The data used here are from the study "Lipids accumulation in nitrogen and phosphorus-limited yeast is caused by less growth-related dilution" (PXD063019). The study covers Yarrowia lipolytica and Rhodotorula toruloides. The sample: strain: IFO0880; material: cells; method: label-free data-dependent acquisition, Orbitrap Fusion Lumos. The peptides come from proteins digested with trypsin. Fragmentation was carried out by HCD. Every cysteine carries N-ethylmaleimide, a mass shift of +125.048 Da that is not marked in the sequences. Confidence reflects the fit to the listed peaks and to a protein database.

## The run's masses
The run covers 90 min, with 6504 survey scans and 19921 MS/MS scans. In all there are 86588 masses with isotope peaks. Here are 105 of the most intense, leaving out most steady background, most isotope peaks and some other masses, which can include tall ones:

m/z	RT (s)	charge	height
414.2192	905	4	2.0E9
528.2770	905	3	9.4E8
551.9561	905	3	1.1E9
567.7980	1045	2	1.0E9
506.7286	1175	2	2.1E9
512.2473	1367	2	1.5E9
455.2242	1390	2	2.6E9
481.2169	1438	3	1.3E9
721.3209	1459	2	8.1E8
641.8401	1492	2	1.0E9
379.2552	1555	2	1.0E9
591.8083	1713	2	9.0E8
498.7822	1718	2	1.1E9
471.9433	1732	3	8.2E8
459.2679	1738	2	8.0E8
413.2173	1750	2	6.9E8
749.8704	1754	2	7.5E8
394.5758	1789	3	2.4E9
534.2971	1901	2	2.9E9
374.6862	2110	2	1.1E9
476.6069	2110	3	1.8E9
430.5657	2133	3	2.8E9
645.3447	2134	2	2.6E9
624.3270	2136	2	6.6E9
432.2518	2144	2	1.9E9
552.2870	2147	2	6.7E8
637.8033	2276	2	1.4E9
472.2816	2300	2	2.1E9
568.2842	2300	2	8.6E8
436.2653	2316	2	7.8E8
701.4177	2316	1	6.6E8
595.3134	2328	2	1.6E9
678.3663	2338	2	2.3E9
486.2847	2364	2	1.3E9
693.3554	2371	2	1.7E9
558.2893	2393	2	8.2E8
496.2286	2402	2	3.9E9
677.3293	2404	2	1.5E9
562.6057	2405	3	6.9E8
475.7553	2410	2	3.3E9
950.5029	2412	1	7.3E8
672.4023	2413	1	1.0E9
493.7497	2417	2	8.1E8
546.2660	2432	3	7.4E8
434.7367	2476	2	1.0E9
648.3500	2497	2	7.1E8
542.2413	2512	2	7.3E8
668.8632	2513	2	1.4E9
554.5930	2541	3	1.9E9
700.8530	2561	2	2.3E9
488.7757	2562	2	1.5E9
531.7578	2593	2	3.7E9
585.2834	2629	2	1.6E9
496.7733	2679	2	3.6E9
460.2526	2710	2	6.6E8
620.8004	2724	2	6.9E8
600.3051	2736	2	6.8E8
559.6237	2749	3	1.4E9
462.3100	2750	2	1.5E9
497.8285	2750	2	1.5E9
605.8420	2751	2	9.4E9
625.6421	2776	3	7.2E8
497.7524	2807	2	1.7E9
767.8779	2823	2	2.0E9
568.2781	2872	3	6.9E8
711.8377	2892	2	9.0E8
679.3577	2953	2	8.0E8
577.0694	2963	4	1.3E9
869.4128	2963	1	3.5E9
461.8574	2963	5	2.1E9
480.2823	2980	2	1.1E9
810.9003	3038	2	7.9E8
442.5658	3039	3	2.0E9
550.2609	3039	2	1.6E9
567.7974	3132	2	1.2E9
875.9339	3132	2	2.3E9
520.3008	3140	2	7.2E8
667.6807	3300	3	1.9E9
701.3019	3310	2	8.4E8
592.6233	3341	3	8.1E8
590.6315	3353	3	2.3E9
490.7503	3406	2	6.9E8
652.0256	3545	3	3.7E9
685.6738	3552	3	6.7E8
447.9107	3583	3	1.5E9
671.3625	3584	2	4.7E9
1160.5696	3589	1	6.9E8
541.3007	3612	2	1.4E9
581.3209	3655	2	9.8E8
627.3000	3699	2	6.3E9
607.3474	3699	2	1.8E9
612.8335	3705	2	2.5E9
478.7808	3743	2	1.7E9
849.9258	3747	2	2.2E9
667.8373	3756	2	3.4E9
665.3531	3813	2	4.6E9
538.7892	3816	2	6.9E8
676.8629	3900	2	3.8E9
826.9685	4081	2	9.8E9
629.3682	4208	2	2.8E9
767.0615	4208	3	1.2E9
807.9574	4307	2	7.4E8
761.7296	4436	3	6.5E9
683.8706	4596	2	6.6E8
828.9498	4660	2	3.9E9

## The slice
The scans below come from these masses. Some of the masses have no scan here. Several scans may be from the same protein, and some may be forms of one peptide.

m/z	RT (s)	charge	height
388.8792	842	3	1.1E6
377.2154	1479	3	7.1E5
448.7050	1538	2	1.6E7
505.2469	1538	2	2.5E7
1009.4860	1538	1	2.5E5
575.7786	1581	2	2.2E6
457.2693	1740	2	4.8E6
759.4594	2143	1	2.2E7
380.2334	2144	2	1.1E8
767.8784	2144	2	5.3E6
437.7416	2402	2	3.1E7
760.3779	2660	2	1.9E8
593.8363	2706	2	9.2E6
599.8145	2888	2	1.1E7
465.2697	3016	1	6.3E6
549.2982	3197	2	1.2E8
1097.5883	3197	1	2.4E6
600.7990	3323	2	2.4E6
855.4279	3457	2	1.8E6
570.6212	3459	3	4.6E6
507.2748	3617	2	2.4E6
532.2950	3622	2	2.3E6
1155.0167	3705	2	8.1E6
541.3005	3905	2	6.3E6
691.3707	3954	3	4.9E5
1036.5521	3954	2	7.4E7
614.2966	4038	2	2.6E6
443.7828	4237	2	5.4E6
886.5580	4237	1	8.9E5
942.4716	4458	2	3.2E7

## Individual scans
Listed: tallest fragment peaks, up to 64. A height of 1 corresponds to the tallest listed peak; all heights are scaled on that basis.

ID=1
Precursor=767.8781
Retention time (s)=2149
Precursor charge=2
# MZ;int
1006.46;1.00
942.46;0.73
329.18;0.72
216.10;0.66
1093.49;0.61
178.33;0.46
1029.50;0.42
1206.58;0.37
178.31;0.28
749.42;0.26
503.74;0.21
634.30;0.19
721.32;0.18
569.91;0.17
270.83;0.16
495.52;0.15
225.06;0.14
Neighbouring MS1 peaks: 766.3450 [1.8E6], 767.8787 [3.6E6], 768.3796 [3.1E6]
Top candidate: SQLLSPSTSPSQM[Oxidation]R
Confidence in the match: 0.90
Close rivals: n/a
Assignments: {"y(5)+": 634.30, "y(6)+ +S": 721.32, "y(9)+ +PST": 1006.46, "y(9)++": 503.74, "y(10)+ +S": 1093.49, "y(11)+ +L": 1206.58, "b(2)+ +SQ": 216.10, "b(3)+ +L": 329.18, "y(9)-CH4SO+": 942.46, "y(10)-CH4SO+": 1029.50}

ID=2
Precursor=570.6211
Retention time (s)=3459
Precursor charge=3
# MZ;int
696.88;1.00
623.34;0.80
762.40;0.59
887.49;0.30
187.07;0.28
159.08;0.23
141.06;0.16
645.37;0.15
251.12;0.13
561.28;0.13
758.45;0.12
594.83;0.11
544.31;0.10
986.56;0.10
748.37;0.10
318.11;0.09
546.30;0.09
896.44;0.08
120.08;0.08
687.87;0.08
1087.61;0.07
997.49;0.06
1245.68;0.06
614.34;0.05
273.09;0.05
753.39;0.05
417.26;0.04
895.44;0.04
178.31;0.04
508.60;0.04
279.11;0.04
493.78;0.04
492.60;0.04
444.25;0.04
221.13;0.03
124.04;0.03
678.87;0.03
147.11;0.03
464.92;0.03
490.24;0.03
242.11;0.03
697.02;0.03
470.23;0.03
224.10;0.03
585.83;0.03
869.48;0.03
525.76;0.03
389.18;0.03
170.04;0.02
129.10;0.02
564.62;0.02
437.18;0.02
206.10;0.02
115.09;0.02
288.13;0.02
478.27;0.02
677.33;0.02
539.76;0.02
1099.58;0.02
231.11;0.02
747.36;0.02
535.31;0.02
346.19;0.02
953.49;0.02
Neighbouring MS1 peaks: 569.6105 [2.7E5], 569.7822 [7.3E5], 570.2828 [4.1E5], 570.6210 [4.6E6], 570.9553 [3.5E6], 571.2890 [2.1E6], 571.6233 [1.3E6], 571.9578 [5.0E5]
Top candidate: GEMFGTTVEIVENRK
Confidence in the match: 0.99
Close rivals: n/a
Assignments: {"y(1)+ +K": 147.11, "y(3)+ +NR": 417.26, "y(4)+ +E": 546.30, "y(5)+ +V": 645.37, "y(6)+ +I": 758.45, "y(7)+ +E": 887.49, "y(7)++": 444.25, "y(8)+ +V": 986.56, "y(8)++": 493.78, "y(9)+ +T": 1087.61, "y(9)++": 544.31, "y(10)++ +T": 594.83, "y(11)+ +G": 1245.68, "y(11)++": 623.34, "y(12)++ +F": 696.88, "y(12)+++": 464.92, "y(13)++ +M": 762.40, "y(13)+++": 508.60, "b(2)+ +GE": 187.07, "b(3)+ +M": 318.11, "y(1)-H2O+": 129.10, "y(7)-H2O+": 869.48, "y(9)-H2O++": 535.31, "y(10)-H2O++": 585.83, "y(11)-H2O++": 614.34, "y(12)-H2O++": 687.87, "y(13)-H2O++": 753.39, "a(2)+": 159.08, "prec-H2O+++": 564.62, "internal MF-CO": 251.12, "internal MF": 279.11, "internal MFGT": 437.18, "Imm-F": 120.08}

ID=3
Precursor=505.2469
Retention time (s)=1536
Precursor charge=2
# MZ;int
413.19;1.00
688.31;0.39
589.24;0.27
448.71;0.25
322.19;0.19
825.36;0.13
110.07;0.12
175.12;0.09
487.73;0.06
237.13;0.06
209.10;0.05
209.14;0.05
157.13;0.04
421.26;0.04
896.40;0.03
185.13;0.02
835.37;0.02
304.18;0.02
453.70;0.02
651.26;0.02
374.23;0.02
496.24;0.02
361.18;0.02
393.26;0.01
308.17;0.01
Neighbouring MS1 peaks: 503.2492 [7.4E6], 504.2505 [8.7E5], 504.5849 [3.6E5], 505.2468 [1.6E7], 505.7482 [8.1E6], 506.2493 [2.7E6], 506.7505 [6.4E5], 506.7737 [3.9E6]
Top candidate: LAHVCADR
Confidence in the match: 0.99
Close rivals: n/a
Assignments: {"y(1)+ +R": 175.12, "y(3)+ +AD": 361.18, "y(4)+ +C": 589.24, "y(5)+ +V": 688.31, "y(6)+ +H": 825.36, "y(6)++": 413.19, "y(7)+ +A": 896.40, "y(7)++": 448.71, "b(2)+ +LA": 185.13, "b(3)+ +H": 322.19, "b(4)+ +V": 421.26, "b(7)+ +CAD": 835.37, "b(3)-H2O+": 304.18, "a(2)+": 157.13, "a(4)+": 393.26, "prec-H2O++": 496.24, "internal AH": 209.10, "internal HV-CO": 209.14, "internal HV": 237.13, "internal AHV": 308.17, "Imm-H": 110.07}

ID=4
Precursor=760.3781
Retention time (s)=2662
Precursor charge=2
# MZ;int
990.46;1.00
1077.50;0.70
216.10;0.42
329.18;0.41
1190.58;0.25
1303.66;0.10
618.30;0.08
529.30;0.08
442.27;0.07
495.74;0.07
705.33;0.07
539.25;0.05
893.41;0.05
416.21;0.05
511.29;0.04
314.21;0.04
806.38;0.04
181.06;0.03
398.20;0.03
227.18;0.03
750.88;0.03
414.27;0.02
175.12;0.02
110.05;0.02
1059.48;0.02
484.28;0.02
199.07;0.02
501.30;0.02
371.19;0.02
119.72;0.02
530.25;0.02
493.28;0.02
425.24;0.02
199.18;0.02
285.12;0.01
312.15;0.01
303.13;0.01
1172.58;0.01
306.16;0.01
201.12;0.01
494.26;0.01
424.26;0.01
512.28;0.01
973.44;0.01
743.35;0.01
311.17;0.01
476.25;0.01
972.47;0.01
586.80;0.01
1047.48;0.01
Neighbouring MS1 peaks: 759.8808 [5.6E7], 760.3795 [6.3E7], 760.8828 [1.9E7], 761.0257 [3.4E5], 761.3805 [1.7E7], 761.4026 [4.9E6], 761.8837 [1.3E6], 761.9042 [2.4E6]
Top candidate: SQLLSPSTSPSQMR picked at isotope +1
Confidence in the match: 0.90
Close rivals: n/a
Assignments: {"y(1)+ +R": 175.12, "y(2)+ +M": 306.16, "y(5)+ +PSQ": 618.30, "y(6)+ +S": 705.33, "y(7)+ +T": 806.38, "y(8)+ +S": 893.41, "y(9)+ +P": 990.46, "y(9)++": 495.74, "y(10)+ +S": 1077.50, "y(10)++": 539.25, "y(11)+ +L": 1190.58, "y(12)+ +L": 1303.66, "b(2)+ +SQ": 216.10, "b(3)+ +L": 329.18, "b(4)+ +L": 442.27, "b(5)+ +S": 529.30, "y(9)-NH3+": 973.44, "y(10)-H2O+": 1059.48, "y(10)-H2O++": 530.25, "y(11)-H2O+": 1172.58, "b(2)-NH3+": 199.07, "b(3)-H2O+": 311.17, "b(3)-NH3+": 312.15, "b(4)-H2O+": 424.26, "b(4)-NH3+": 425.24, "b(5)-H2O+": 511.29, "b(5)-NH3+": 512.28, "a(4)+": 414.27, "a(5)+": 501.30, "prec-H2O++": 750.88, "internal LL-CO": 199.18, "internal LS": 201.12, "internal LL": 227.18, "internal LLS": 314.21}

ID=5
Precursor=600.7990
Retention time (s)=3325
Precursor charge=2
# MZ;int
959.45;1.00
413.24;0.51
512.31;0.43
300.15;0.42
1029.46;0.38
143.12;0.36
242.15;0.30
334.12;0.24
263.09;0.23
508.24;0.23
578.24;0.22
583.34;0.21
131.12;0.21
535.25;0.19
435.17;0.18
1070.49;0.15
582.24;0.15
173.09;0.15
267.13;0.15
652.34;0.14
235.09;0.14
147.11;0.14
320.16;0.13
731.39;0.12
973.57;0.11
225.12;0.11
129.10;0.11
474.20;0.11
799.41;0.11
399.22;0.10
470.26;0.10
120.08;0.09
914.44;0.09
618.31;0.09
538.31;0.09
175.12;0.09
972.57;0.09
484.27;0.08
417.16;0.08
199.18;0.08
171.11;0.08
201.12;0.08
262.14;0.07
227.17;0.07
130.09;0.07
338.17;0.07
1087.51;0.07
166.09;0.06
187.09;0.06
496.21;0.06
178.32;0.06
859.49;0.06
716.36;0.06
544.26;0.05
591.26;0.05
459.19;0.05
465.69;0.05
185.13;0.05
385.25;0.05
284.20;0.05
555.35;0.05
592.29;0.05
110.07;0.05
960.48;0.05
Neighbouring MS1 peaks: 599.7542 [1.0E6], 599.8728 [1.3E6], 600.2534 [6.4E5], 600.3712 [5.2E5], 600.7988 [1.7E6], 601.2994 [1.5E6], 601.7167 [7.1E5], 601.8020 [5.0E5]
Top candidate: LQCIDQLDK
Confidence in the match: 0.95
Close rivals: n/a
Assignments: {"y(1)+ +K": 147.11, "y(2)+ +D": 262.14, "y(5)+ +DQL": 618.31, "y(6)+ +I": 731.39, "y(7)+ +C": 959.45, "y(8)+ +Q": 1087.51, "y(8)++": 544.26, "b(2)+ +LQ": 242.15, "y(1)-H2O+": 129.10, "y(1)-NH3+": 130.09, "y(8)-NH3+": 1070.49, "y(8)-H2O++": 535.25, "b(2)-NH3+": 225.12, "prec-NH3++": 592.29, "internal IDQL": 470.26}
Likely also present: GIDDFNTYVR, charge 2, m/z 600.29; its peaks: b(2)+ 171.11, y(1)+ 175.12, y(5)+ 652.34, y(6)+ 799.41, y(7)+ 914.44, y(8)+ 1029.46

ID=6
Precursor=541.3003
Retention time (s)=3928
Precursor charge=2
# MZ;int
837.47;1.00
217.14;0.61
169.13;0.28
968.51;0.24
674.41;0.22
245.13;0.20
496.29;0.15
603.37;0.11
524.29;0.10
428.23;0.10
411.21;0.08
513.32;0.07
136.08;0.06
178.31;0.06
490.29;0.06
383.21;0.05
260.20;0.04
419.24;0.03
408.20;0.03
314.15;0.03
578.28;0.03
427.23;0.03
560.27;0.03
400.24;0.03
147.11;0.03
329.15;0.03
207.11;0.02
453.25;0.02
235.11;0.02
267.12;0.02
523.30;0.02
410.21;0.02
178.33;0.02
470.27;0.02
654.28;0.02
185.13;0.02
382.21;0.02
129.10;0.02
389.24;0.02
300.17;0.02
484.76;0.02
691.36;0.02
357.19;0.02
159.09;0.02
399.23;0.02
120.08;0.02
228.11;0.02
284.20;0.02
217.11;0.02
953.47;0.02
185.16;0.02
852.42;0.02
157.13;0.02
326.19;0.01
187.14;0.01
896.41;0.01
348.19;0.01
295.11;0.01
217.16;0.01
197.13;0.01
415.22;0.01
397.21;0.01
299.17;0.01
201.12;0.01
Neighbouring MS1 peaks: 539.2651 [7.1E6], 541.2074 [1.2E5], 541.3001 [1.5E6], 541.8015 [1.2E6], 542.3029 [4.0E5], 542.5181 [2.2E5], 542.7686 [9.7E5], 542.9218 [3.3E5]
Top candidate: IMYALTEIK
Confidence in the match: 0.99
Close rivals: n/a
Assignments: {"y(1)+ +K": 147.11, "y(2)+ +I": 260.20, "y(3)+ +E": 389.24, "y(4)+ +T": 490.29, "y(5)+ +L": 603.37, "y(6)+ +A": 674.41, "y(7)+ +Y": 837.47, "y(7)++": 419.24, "y(8)+ +M": 968.51, "y(8)++": 484.76, "b(2)+ +IM": 245.13, "b(3)+ +Y": 408.20, "y(1)-H2O+": 129.10, "a(2)+": 217.14, "internal AL-CO": 157.13, "internal AL": 185.13, "internal YA-CO": 207.11, "internal YA": 235.11, "internal MY-CO": 267.12, "internal MY": 295.11, "internal YAL": 348.19, "internal ALTE": 415.22, "Imm-Y": 136.08}

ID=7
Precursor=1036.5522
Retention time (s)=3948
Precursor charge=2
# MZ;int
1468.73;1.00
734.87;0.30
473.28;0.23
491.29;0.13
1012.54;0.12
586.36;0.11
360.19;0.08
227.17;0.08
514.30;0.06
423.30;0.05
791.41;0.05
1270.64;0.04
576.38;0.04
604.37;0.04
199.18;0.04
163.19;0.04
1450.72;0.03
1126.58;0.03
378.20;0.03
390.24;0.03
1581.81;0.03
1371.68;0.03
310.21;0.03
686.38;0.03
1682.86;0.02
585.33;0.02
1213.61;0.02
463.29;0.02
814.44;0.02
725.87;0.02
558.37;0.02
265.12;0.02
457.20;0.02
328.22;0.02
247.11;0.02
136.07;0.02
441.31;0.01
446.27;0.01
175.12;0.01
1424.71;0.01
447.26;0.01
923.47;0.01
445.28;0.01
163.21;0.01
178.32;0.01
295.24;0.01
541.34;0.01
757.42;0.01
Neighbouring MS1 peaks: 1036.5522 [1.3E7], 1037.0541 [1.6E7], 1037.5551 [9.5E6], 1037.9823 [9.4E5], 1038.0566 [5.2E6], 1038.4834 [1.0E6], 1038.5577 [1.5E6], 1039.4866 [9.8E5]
Top candidate: ILYTIPTGSNPTGATAPLER
Confidence in the match: 0.99
Close rivals: n/a
Assignments: {"y(1)+ +R": 175.12, "y(4)+ +PLE": 514.30, "y(5)+ +A": 585.33, "y(6)+ +T": 686.38, "y(7)+ +A": 757.42, "y(8)+ +G": 814.44, "y(10)+ +PT": 1012.54, "y(11)+ +N": 1126.58, "y(12)+ +S": 1213.61, "y(13)+ +G": 1270.64, "y(14)+ +T": 1371.68, "y(15)+ +P": 1468.73, "y(15)++": 734.87, "y(16)+ +I": 1581.81, "y(16)++": 791.41, "y(17)+ +T": 1682.86, "y(18)++ +Y": 923.47, "b(2)+ +IL": 227.17, "b(3)+ +Y": 390.24, "b(4)+ +T": 491.29, "b(5)+ +I": 604.37, "y(15)-H2O+": 1450.72, "y(15)-H2O++": 725.87, "b(4)-H2O+": 473.28, "b(5)-H2O+": 586.36, "a(2)+": 199.18, "a(4)+": 463.29, "a(5)+": 576.38, "internal YT-H2O": 247.11, "internal YT": 265.12, "internal LYT-H2O": 360.19, "internal LYT": 378.20, "internal PTGSN": 457.20, "Imm-Y": 136.07}

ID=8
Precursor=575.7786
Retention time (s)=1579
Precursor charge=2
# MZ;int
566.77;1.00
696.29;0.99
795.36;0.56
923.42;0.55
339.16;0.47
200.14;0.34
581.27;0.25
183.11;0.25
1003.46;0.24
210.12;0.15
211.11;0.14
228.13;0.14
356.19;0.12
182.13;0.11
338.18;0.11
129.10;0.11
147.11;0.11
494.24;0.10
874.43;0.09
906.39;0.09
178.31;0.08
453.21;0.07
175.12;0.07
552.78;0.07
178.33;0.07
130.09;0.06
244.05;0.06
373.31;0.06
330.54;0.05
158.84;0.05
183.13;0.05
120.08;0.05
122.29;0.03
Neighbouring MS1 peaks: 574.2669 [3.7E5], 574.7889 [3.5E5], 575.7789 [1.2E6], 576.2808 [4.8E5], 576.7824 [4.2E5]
Top candidate: QVQVDSMTSR
Confidence in the match: 0.99
Close rivals: n/a
Assignments: {"y(1)+ +R": 175.12, "y(4)+ +MTS": 494.24, "y(5)+ +S": 581.27, "y(6)+ +D": 696.29, "y(7)+ +V": 795.36, "y(8)+ +Q": 923.42, "b(2)+ +QV": 228.13, "b(3)+ +Q": 356.19, "y(8)-NH3+": 906.39, "y(8)-H2O++": 453.21, "b(2)-H2O+": 210.12, "b(2)-NH3+": 211.11, "b(3)-H2O+": 338.18, "b(3)-NH3+": 339.16, "a(2)+": 200.14, "prec-H2O++": 566.77}

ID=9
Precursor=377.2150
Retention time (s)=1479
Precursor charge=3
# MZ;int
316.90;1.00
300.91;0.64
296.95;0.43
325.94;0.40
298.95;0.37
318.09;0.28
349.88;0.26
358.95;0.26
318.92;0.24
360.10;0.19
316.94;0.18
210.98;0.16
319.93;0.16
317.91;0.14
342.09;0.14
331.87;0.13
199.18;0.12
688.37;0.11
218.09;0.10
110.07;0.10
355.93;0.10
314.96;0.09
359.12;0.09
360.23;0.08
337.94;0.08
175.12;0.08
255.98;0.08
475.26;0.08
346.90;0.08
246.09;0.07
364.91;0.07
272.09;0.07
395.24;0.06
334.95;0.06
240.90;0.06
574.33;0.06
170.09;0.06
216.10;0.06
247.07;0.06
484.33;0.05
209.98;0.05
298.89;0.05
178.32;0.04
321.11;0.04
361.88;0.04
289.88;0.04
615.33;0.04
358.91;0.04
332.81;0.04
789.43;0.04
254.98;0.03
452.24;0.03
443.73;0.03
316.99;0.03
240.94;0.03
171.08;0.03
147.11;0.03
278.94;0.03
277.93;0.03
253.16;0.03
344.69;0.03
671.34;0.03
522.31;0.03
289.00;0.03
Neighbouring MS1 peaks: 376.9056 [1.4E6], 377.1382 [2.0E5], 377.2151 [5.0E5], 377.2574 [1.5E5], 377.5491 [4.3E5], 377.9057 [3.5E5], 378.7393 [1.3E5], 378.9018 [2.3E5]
Top candidate: LLNTNVDGKR
Confidence in the match: 0.90
Close rivals: n/a
Assignments: {"y(1)+ +R": 175.12, "y(3)+ +GK": 360.23, "y(4)+ +D": 475.26, "y(5)+ +V": 574.33, "y(6)+ +N": 688.37, "y(6)++": 344.69, "y(7)+ +T": 789.43, "y(8)++ +N": 452.24, "y(6)-NH3+": 671.34, "y(8)-NH3++": 443.73, "a(2)+": 199.18}

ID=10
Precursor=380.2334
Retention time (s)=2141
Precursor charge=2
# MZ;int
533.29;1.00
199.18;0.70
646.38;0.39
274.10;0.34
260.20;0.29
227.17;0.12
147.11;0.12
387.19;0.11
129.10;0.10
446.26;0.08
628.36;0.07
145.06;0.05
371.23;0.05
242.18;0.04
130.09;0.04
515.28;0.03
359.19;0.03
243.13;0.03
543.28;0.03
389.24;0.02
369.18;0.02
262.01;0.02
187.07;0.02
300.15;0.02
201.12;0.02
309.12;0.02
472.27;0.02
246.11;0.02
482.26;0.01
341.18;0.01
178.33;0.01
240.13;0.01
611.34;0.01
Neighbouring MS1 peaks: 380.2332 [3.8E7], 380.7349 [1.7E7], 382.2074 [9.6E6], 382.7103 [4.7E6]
Top candidate: LLSGELK
Confidence in the match: 0.99
Close rivals: n/a
Assignments: {"y(1)+ +K": 147.11, "y(2)+ +L": 260.20, "y(3)+ +E": 389.24, "y(4)+ +G": 446.26, "y(5)+ +S": 533.29, "y(6)+ +L": 646.38, "b(2)+ +LL": 227.17, "b(4)+ +SG": 371.23, "y(1)-H2O+": 129.10, "y(1)-NH3+": 130.09, "y(2)-H2O+": 242.18, "y(5)-H2O+": 515.28, "y(6)-H2O+": 628.36, "b(5)-H2O+": 482.26, "a(2)+": 199.18, "internal SG": 145.06, "internal GE": 187.07, "internal LS": 201.12, "internal EL": 243.13, "internal SGE": 274.10, "internal GEL": 300.15, "internal LSGE": 387.19}

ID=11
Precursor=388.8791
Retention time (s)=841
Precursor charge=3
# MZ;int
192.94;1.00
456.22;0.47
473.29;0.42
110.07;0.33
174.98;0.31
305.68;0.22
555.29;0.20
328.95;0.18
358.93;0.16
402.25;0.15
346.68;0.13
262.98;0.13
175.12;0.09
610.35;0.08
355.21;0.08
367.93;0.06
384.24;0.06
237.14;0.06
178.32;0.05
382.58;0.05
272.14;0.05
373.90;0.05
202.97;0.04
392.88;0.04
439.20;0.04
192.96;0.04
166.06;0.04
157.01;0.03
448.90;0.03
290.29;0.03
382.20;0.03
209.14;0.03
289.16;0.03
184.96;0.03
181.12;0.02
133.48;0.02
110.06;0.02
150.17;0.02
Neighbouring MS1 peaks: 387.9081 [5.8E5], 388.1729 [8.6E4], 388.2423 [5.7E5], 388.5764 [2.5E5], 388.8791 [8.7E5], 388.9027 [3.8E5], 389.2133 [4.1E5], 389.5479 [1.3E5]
Top candidate: RPSDVHAINR
Confidence in the match: 0.95
Close rivals: n/a
Assignments: {"y(1)+ +R": 175.12, "y(2)+ +N": 289.16, "y(3)+ +I": 402.25, "y(4)+ +A": 473.29, "y(5)+ +H": 610.35, "y(5)++": 305.68, "y(6)++ +V": 355.21, "b(4)+": 456.22, "b(5)+ +V": 555.29, "b(6)++ +H": 346.68, "b(7)++ +A": 382.20, "y(2)-NH3+": 272.14, "y(3)-H2O+": 384.24, "b(2)-NH3+": 237.14, "b(4)-NH3+": 439.20, "Imm-H": 110.07}

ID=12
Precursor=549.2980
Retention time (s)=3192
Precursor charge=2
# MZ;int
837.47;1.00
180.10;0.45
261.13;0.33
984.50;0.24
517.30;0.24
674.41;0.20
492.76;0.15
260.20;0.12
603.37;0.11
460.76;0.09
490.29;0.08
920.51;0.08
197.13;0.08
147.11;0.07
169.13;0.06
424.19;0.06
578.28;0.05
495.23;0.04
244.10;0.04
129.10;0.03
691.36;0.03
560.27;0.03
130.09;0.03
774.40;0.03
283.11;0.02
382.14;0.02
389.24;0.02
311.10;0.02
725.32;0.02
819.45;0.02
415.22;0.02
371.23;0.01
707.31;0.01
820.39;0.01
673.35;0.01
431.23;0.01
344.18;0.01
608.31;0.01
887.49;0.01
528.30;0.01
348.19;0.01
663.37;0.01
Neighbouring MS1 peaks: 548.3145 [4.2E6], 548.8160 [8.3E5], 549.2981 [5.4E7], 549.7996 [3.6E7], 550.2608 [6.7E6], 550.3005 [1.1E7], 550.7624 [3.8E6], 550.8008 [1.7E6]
Against scan 6, this peptide measures about 16.00 Da heavier. Shared peaks include that scan's y(1)+, y(2)+, y(3)+, y(4)+, y(5)+, y(6)+ and y(7)+. Shifted by that mass, divided by the ion's charge: that scan's b(2)+ to 261.13, b(3)+ to 424.19, y(8)+ to 984.50, y(8)++ to 492.76.
Top candidate: IM[Oxidation]YALTEIK
Confidence in the match: 0.99
Close rivals: n/a
Assignments: {"y(1)+ +K": 147.11, "y(2)+ +I": 260.20, "y(3)+ +E": 389.24, "y(4)+ +T": 490.29, "y(5)+ +L": 603.37, "y(6)+ +A": 674.41, "y(7)+ +Y": 837.47, "y(8)+ +M[Oxidation]": 984.50, "y(8)++": 492.76, "b(2)+ +IM[Oxidation]": 261.13, "b(3)+ +Y": 424.19, "b(4)+ +A": 495.23, "b(5)+ +L": 608.31, "y(1)-H2O+": 129.10, "y(1)-NH3+": 130.09, "y(3)-H2O+": 371.23, "y(7)-H2O+": 819.45, "y(8)-CH4SO+": 920.51, "y(8)-CH4SO++": 460.76, "b(2)-CH4SO+": 197.13, "b(4)-CH4SO+": 431.23, "b(7)-CH4SO+": 774.40, "b(7)-H2O+": 820.39, "b(8)-CH4SO+": 887.49, "prec-CH4SO++": 517.30, "internal M[Oxidation]Y-CO": 283.11, "internal M[Oxidation]Y": 311.10, "internal LTE": 344.18, "internal YAL": 348.19, "internal M[Oxidation]YA": 382.14, "internal ALTE": 415.22}

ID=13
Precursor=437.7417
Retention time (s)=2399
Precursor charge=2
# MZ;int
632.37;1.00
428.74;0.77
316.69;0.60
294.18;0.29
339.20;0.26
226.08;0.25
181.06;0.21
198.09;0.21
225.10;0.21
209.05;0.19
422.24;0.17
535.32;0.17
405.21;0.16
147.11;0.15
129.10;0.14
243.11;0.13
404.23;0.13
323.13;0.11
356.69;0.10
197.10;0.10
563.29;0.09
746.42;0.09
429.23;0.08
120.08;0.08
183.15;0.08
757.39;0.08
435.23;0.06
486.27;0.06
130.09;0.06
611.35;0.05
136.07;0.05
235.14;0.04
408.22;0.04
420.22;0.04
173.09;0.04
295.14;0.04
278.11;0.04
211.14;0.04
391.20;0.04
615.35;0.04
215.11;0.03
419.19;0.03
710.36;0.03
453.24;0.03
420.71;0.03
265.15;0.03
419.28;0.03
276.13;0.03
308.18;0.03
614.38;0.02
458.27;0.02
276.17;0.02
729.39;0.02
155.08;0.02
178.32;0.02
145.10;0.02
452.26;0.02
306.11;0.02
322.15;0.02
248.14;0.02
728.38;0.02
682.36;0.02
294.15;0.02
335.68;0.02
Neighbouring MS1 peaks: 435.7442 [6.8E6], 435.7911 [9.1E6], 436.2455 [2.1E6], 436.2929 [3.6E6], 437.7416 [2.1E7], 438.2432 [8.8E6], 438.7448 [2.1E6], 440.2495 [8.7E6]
Top candidate: QNPLQFK
Confidence in the match: 0.99
Close rivals: n/a
Assignments: {"y(1)+ +K": 147.11, "y(2)+ +F": 294.18, "y(3)+ +Q": 422.24, "y(4)+ +L": 535.32, "y(5)+ +P": 632.37, "y(5)++": 316.69, "y(6)+ +N": 746.42, "b(2)+ +QN": 243.11, "b(4)+ +PL": 453.24, "y(1)-H2O+": 129.10, "y(1)-NH3+": 130.09, "y(2)-H2O+": 276.17, "y(3)-H2O+": 404.23, "y(3)-NH3+": 405.21, "y(5)-NH3+": 615.35, "y(5)-NH3++": 308.18, "y(6)-NH3+": 729.39, "b(2)-H2O+": 225.10, "b(2)-NH3+": 226.08, "b(3)-H2O+": 322.15, "b(3)-NH3+": 323.13, "b(4)-H2O+": 435.23, "b(5)-H2O+": 563.29, "b(6)-H2O+": 710.36, "a(2)+": 215.11, "prec-H2O++": 428.74, "prec-NH3++": 429.23, "internal PL-CO": 183.15, "internal PL": 211.14, "internal QF-CO": 248.14, "internal QF": 276.13, "internal PLQ": 339.20, "internal PLQF": 486.27, "Imm-F": 120.08}

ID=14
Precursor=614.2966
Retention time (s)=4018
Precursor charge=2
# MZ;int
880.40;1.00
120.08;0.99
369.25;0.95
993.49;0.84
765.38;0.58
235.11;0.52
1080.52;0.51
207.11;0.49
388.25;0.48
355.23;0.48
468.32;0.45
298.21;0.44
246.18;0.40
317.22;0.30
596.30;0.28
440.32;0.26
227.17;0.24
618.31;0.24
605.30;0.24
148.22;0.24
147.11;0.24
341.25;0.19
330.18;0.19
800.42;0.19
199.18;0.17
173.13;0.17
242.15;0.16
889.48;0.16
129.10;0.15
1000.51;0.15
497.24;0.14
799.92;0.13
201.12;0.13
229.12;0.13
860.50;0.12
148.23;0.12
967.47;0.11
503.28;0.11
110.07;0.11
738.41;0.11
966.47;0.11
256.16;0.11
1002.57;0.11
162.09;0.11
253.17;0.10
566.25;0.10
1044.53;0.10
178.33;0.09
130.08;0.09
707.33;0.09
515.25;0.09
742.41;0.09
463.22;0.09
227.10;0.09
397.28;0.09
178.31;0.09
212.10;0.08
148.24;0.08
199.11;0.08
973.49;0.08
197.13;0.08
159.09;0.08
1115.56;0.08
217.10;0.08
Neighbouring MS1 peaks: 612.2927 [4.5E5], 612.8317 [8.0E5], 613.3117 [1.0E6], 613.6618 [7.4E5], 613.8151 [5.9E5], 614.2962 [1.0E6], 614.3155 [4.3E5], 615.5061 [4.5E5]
Top candidate: FSLDFDEQVK
Confidence in the match: 0.99
Close rivals: n/a
Assignments: {"y(1)+ +K": 147.11, "y(2)+ +V": 246.18, "y(4)+ +EQ": 503.28, "y(5)+ +D": 618.31, "y(6)+ +F": 765.38, "y(7)+ +D": 880.40, "y(8)+ +L": 993.49, "y(8)++": 497.24, "y(9)+ +S": 1080.52, "b(2)+ +FS": 235.11, "b(4)+ +LD": 463.22, "y(1)-H2O+": 129.10, "y(1)-NH3+": 130.08, "b(2)-H2O+": 217.10, "b(3)-H2O+": 330.18, "a(2)+": 207.11, "internal SL-CO": 173.13, "internal SL": 201.12, "internal LD": 229.12, "Imm-F": 120.08}

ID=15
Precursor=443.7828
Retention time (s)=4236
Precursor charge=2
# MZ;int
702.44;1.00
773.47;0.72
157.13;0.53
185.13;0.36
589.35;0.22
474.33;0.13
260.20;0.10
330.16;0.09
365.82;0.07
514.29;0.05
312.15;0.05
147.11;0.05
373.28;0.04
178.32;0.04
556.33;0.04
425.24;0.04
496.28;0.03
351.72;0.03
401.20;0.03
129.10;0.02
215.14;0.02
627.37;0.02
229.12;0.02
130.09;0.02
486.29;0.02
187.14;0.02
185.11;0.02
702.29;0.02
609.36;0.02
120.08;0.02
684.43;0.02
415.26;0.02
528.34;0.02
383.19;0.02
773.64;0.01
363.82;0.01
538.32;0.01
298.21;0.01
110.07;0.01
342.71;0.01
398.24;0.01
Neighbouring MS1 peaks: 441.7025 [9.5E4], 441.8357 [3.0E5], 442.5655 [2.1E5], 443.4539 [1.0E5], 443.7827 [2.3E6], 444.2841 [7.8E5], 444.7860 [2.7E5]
Top candidate: LALDTLLK
Confidence in the match: 0.99
Close rivals: n/a
Assignments: {"y(1)+ +K": 147.11, "y(2)+ +L": 260.20, "y(3)+ +L": 373.28, "y(4)+ +T": 474.33, "y(5)+ +D": 589.35, "y(6)+ +L": 702.44, "y(6)++": 351.72, "y(7)+ +A": 773.47, "b(2)+ +LA": 185.13, "b(3)+ +L": 298.21, "b(5)+ +DT": 514.29, "b(6)+ +L": 627.37, "y(1)-H2O+": 129.10, "y(1)-NH3+": 130.09, "y(6)-H2O+": 684.43, "y(6)-H2O++": 342.71, "b(5)-H2O+": 496.28, "b(6)-H2O+": 609.36, "a(2)+": 157.13, "a(5)+": 486.29, "internal TL-CO": 187.14, "internal TL": 215.14, "internal LD": 229.12, "internal LDT-H2O": 312.15, "internal LDT": 330.16, "internal ALDT": 401.20}

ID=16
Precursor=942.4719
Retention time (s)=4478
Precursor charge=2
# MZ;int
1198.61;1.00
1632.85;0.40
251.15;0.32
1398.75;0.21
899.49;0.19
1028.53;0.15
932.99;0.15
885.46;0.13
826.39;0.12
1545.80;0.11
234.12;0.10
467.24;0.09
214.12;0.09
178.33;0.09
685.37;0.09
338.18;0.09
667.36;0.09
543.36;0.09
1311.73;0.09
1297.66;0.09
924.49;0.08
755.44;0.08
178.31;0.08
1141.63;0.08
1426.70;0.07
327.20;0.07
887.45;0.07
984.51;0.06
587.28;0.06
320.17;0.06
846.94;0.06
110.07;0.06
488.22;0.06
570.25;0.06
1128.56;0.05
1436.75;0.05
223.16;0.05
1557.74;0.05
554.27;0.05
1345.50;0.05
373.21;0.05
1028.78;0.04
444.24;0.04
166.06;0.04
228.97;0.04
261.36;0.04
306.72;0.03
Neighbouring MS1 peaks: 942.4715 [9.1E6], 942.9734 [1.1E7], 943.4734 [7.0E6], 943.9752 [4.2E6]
Top candidate: VNLMEVPVDTQGLDPEK
Confidence in the match: 0.90
Close rivals: n/a
Assignments: {"y(3)+ +PEK": 373.21, "y(8)+": 887.45, "y(11)+ +PVD": 1198.61, "y(12)+ +V": 1297.66, "y(13)+ +E": 1426.70, "y(14)+ +M": 1557.74, "b(2)+ +VN": 214.12, "b(3)+ +L": 327.20, "b(5)+ +ME": 587.28, "b(5)-NH3+": 570.25}

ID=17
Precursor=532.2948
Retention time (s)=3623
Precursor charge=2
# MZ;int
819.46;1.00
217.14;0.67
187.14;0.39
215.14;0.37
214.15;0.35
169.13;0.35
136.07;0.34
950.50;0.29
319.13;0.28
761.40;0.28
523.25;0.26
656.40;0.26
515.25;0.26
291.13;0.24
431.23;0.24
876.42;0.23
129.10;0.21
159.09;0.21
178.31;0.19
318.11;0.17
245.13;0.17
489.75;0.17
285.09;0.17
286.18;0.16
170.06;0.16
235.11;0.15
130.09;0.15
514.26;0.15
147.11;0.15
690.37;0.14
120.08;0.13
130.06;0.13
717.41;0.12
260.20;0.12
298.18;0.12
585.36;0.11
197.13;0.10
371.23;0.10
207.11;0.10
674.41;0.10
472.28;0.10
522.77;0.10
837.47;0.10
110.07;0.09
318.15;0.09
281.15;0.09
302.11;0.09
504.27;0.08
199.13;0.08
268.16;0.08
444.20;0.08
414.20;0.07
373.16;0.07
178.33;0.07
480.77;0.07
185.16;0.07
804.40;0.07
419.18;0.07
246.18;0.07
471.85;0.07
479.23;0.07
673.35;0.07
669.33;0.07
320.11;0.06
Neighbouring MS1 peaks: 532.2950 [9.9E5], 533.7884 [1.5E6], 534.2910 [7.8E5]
Top candidate: IMYALTE[Dehydrated]IK
Confidence in the match: 0.50
Close rivals: IMYALT[Dehydrated]EIK (prob. 0.40)
Assignments (first sequence): {"y(1)+ +K": 147.11, "y(2)+ +I": 260.20, "y(3)+ +E[Dehydrated]": 371.23, "y(4)+ +T": 472.28, "y(5)+ +L": 585.36, "y(6)+ +A": 656.40, "y(7)+ +Y": 819.46, "y(8)+ +M": 950.50, "b(2)+ +IM": 245.13, "b(4)+ +YA": 479.23, "b(7)+ +LTE[Dehydrated]": 804.40, "y(1)-H2O+": 129.10, "y(1)-NH3+": 130.09, "a(2)+": 217.14, "internal ALT-H2O": 268.16, "internal ALT": 286.18, "Imm-Y": 136.07}

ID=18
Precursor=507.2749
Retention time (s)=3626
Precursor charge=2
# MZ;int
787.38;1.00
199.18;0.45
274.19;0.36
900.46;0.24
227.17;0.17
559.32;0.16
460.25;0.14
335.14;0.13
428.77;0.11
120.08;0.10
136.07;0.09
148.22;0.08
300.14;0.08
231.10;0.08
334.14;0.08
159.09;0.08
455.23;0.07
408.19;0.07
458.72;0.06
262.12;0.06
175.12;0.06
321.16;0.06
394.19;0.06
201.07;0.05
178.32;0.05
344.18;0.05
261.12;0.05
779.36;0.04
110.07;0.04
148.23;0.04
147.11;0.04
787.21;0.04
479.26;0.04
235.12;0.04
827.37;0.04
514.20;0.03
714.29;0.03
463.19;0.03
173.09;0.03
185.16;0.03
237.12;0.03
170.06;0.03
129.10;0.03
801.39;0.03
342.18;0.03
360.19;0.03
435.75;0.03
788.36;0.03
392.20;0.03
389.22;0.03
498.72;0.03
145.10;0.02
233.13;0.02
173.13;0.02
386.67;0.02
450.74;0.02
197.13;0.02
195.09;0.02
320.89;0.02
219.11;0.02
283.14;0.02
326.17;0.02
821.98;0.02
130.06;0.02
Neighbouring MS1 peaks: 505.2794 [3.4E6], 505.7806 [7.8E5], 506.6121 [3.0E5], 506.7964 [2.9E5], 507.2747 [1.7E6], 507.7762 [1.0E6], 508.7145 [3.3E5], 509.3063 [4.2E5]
Top candidate: ILCVADVR
Confidence in the match: 0.99
Close rivals: n/a
Assignments: {"y(1)+ +R": 175.12, "y(2)+ +V": 274.19, "y(3)+ +D": 389.22, "y(4)+ +A": 460.25, "y(5)+ +V": 559.32, "y(6)+ +C": 787.38, "y(6)++": 394.19, "y(7)+ +L": 900.46, "y(7)++": 450.74, "b(2)+ +IL": 227.17, "b(3)+ +C": 455.23, "a(2)+": 199.18, "internal CVAD": 514.20}

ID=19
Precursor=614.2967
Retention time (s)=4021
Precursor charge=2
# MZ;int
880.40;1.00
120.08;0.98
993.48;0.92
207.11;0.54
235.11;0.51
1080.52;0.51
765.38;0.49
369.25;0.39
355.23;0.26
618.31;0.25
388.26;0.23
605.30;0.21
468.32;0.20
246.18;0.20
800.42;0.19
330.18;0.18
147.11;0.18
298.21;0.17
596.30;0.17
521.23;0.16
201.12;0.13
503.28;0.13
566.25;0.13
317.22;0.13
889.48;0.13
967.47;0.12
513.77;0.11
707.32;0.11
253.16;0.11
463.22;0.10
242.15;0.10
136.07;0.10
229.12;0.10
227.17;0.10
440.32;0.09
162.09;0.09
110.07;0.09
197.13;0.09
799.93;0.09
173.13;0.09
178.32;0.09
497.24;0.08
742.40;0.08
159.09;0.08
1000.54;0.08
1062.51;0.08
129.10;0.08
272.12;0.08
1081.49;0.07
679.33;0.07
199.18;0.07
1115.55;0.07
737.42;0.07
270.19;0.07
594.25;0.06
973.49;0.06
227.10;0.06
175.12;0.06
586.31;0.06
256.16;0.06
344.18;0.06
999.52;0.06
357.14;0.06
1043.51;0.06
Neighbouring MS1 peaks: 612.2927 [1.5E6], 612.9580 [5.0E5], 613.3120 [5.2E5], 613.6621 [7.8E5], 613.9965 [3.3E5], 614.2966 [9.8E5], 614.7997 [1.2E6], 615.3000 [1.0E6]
Same precursor as scan 14 and at about the same time. The peaks in common include that scan's y(2)+, y(4)+, y(5)+, y(6)+, y(7)+, y(8)+, y(8)++ and y(9)+.
Top candidate: FSLDFDEQVK
Confidence in the match: 0.99
Close rivals: n/a
Assignments: {"y(1)+ +K": 147.11, "y(2)+ +V": 246.18, "y(4)+ +EQ": 503.28, "y(5)+ +D": 618.31, "y(6)+ +F": 765.38, "y(7)+ +D": 880.40, "y(8)+ +L": 993.48, "y(8)++": 497.24, "y(9)+ +S": 1080.52, "b(2)+ +FS": 235.11, "b(4)+ +LD": 463.22, "b(9)+": 1081.49, "y(1)-H2O+": 129.10, "y(9)-H2O+": 1062.51, "b(3)-H2O+": 330.18, "a(2)+": 207.11, "internal SL-CO": 173.13, "internal SL": 201.12, "internal LD": 229.12, "Imm-F": 120.08}

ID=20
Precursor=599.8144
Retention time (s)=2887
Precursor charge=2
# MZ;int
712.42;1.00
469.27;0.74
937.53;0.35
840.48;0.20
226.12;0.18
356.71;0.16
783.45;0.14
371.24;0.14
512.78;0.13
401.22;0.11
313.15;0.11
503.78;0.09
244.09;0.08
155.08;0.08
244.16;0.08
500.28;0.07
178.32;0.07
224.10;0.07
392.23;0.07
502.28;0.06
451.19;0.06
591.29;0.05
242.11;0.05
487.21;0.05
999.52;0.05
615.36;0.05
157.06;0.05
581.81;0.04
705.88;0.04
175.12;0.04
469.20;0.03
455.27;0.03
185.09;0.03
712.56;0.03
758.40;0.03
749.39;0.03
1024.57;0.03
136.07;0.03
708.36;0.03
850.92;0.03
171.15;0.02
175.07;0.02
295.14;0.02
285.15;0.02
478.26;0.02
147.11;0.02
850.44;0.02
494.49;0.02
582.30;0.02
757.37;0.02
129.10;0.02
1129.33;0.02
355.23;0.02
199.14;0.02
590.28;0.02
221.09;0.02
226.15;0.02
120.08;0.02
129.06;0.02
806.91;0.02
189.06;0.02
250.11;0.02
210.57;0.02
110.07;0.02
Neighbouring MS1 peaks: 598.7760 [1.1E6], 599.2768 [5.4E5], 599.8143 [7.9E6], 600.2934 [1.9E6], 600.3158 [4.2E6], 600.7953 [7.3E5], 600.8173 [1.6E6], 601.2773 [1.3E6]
Top candidate: SSSPGAPLMPVR
Confidence in the match: 0.99
Close rivals: n/a
Assignments: {"y(1)+ +R": 175.12, "y(3)+ +PV": 371.24, "y(4)+ +M": 502.28, "y(5)+ +L": 615.36, "y(6)+ +P": 712.42, "y(6)++": 356.71, "y(7)+ +A": 783.45, "y(7)++": 392.23, "y(8)+ +G": 840.48, "y(9)+ +P": 937.53, "y(9)++": 469.27, "y(10)+ +S": 1024.57, "y(10)++": 512.78, "b(2)+ +SS": 175.07, "b(6)+": 487.21, "y(10)-H2O++": 503.78, "b(2)-H2O+": 157.06, "b(3)-H2O+": 244.09, "b(6)-H2O+": 469.20, "internal GA": 129.06, "internal PG": 155.08, "internal SPG-H2O": 224.10, "internal PGA": 226.12, "internal SPG": 242.11, "internal SPGA": 313.15}

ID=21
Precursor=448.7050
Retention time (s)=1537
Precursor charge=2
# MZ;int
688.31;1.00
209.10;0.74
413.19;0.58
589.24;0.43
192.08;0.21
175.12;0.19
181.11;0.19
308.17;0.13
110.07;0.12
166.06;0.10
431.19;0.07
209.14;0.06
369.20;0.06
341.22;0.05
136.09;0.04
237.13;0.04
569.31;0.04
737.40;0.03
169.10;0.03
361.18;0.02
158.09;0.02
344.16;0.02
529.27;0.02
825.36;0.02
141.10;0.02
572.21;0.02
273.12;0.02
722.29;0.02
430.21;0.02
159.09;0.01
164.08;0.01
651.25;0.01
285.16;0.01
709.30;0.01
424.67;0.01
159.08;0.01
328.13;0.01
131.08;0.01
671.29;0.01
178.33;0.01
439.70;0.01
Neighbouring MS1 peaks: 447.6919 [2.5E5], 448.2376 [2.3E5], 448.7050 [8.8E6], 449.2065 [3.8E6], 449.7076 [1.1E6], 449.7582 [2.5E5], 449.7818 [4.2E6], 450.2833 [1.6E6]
Compared with scan 3, the neutral mass is about 113.08 Da lighter. The two peak together, so the shorter may have broken off the longer in the ion source. Shared peaks include that scan's y(1)+, y(3)+, y(4)+, y(5)+, y(6)+ and y(6)++. Shifted by that mass: that scan's b(3)+ to 209.10 (b(2)+ here), b(4)+ to 308.17 (b(3)+ here), b(7)+ to 722.29 (b(6)+ here).
Top candidate: AHVCADR
Confidence in the match: 0.99
Close rivals: n/a
Assignments: {"y(1)+ +R": 175.12, "y(3)+ +AD": 361.18, "y(4)+ +C": 589.24, "y(5)+ +V": 688.31, "y(6)+ +H": 825.36, "y(6)++": 413.19, "b(2)+ +AH": 209.10, "b(3)+ +V": 308.17, "b(6)+ +CAD": 722.29, "y(1)-NH3+": 158.09, "y(2)-NH3+": 273.12, "y(3)-NH3+": 344.16, "y(4)-NH3+": 572.21, "y(5)-NH3+": 671.29, "a(2)+": 181.11, "prec-H2O++": 439.70, "internal HV-CO": 209.14, "internal HV": 237.13, "internal VC": 328.13, "Imm-H": 110.07}

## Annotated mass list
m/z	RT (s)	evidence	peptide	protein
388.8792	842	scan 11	RPSDVHAINR	5'-deoxynucleotidase (A0A0K3CJM1)
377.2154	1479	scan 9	LLNTNVDGKR	40S ribosomal protein s18 (A0A061AEQ7)
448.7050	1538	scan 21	AHVCADR	Proteophosphoglycan ppg4 (A0A2S9ZW92)
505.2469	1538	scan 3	LAHVCADR	Proteophosphoglycan ppg4 (A0A2S9ZW92)
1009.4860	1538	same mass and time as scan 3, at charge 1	LAHVCADR	Proteophosphoglycan ppg4 (A0A2S9ZW92)
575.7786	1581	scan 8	QVQVDSMTSR	BY PROTMAP: gi|647403498|emb|CDR49612.1| RHTO0S28e01662g1_1 [Rhodosporidium toruloides] (A0A0K3CD26)
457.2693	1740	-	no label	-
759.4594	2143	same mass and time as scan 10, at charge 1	LLSGELK	BY PROTMAP: gi|647403498|emb|CDR49612.1| RHTO0S28e01662g1_1 [Rhodosporidium toruloides] (A0A0K3CD26)
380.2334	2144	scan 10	LLSGELK	BY PROTMAP: gi|647403498|emb|CDR49612.1| RHTO0S28e01662g1_1 [Rhodosporidium toruloides] (A0A0K3CD26)
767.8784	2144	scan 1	SQLLSPSTSPSQM[Oxidation]R	BY PROTMAP: gi|647403498|emb|CDR49612.1| RHTO0S28e01662g1_1 [Rhodosporidium toruloides] (A0A0K3CD26)
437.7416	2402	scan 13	QNPLQFK	40S ribosomal protein s18 (A0A061AEQ7)
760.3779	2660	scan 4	SQLLSPSTSPSQMR picked at isotope +1	BY PROTMAP: gi|647403498|emb|CDR49612.1| RHTO0S28e01662g1_1 [Rhodosporidium toruloides] (A0A0K3CD26)
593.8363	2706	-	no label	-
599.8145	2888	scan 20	SSSPGAPLMPVR	5'-deoxynucleotidase (A0A0K3CJM1)
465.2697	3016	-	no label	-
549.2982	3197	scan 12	IM[Oxidation]YALTEIK	40S ribosomal protein s18 (A0A061AEQ7)
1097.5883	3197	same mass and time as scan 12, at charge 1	IM[Oxidation]YALTEIK	40S ribosomal protein s18 (A0A061AEQ7)
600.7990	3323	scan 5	LQCIDQLDK	RHTO0S20e02102g1_1 (A0A061BFQ1)
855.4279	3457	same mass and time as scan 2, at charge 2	GEMFGTTVEIVENRK	RHTO0S20e02102g1_1 (A0A061BFQ1)
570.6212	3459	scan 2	GEMFGTTVEIVENRK	RHTO0S20e02102g1_1 (A0A061BFQ1)
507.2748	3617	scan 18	ILCVADVR	BY PROTMAP: gi|647403498|emb|CDR49612.1| RHTO0S28e01662g1_1 [Rhodosporidium toruloides] (A0A0K3CD26)
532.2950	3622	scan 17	IMYALTE[Dehydrated]IK (site uncertain)	40S ribosomal protein s18 (A0A061AEQ7)
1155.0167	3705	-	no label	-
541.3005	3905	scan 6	IMYALTEIK	40S ribosomal protein s18 (A0A061AEQ7)
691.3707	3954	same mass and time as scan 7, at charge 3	ILYTIPTGSNPTGATAPLER	BY PROTMAP: gi|472587131|gb|EMS24630.1| kynurenine/2-aminoadipate aminotransferase [Rhodosporidium toruloides NP11] gi|647394683|emb|CDR35916.1| RHTO0S01e10088g1_1 [Rhodosporidium toruloides] (A0A0K3CA58)
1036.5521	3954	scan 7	ILYTIPTGSNPTGATAPLER	BY PROTMAP: gi|472587131|gb|EMS24630.1| kynurenine/2-aminoadipate aminotransferase [Rhodosporidium toruloides NP11] gi|647394683|emb|CDR35916.1| RHTO0S01e10088g1_1 [Rhodosporidium toruloides] (A0A0K3CA58)
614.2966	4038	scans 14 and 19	FSLDFDEQVK	RHTO0S20e02102g1_1 (A0A061BFQ1)
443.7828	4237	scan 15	LALDTLLK	RHTO0S20e02102g1_1 (A0A061BFQ1)
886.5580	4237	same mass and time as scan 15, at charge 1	LALDTLLK	RHTO0S20e02102g1_1 (A0A061BFQ1)
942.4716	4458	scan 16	VNLMEVPVDTQGLDPEK	BY PROTMAP: gi|472587131|gb|EMS24630.1| kynurenine/2-aminoadipate aminotransferase [Rhodosporidium toruloides NP11] gi|647394683|emb|CDR35916.1| RHTO0S01e10088g1_1 [Rhodosporidium toruloides] (A0A0K3CA58)

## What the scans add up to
- Scans 1, 4, 8, 10 and 18: 4 peptides of BY PROTMAP: gi|647403498|emb|CDR49612.1| RHTO0S28e01662g1_1 [Rhodosporidium toruloides] (FGENESH: predicted gene_5.199, A0A0K3CD26). These scans cover residues 21-30, 41-48, 124-137 and 167-173 of its 757 residues.
- Scans 2, 5, 14, 15 and 19: 4 peptides of RHTO0S20e02102g1_1 (RHTO0S_20e02102g, A0A061BFQ1). These scans cover residues 595-603, 1090-1097 and 1753-1777 of its 1993 residues.
- Scans 3 and 21: 2 peptides of Proteophosphoglycan ppg4 (AAT19DRAFT_11672, A0A2S9ZW92). These scans cover residues 348-355 of its 465 residues.
- Scans 6, 9, 12, 13 and 17: 3 peptides of 40S ribosomal protein s18 (FGENESH: predicted gene_2.380, A0A061AEQ7). These scans cover residues 18-27, 29-37 and 75-81 of its 155 residues.
- Scans 7 and 16: 2 peptides of BY PROTMAP: gi|472587131|gb|EMS24630.1| kynurenine/2-aminoadipate aminotransferase [Rhodosporidium toruloides NP11] gi|647394683|emb|CDR35916.1| RHTO0S01e10088g1_1 [Rhodosporidium toruloides] (FGENESH: predicted gene_2.440, A0A0K3CA58). These scans cover residues 159-175 and 195-214 of its 441 residues.
- Scans 11 and 20: 2 peptides of 5'-deoxynucleotidase (FGENESH: predicted gene_9.340, A0A0K3CJM1). These scans cover residues 490-501 and 1307-1316 of its 1681 residues.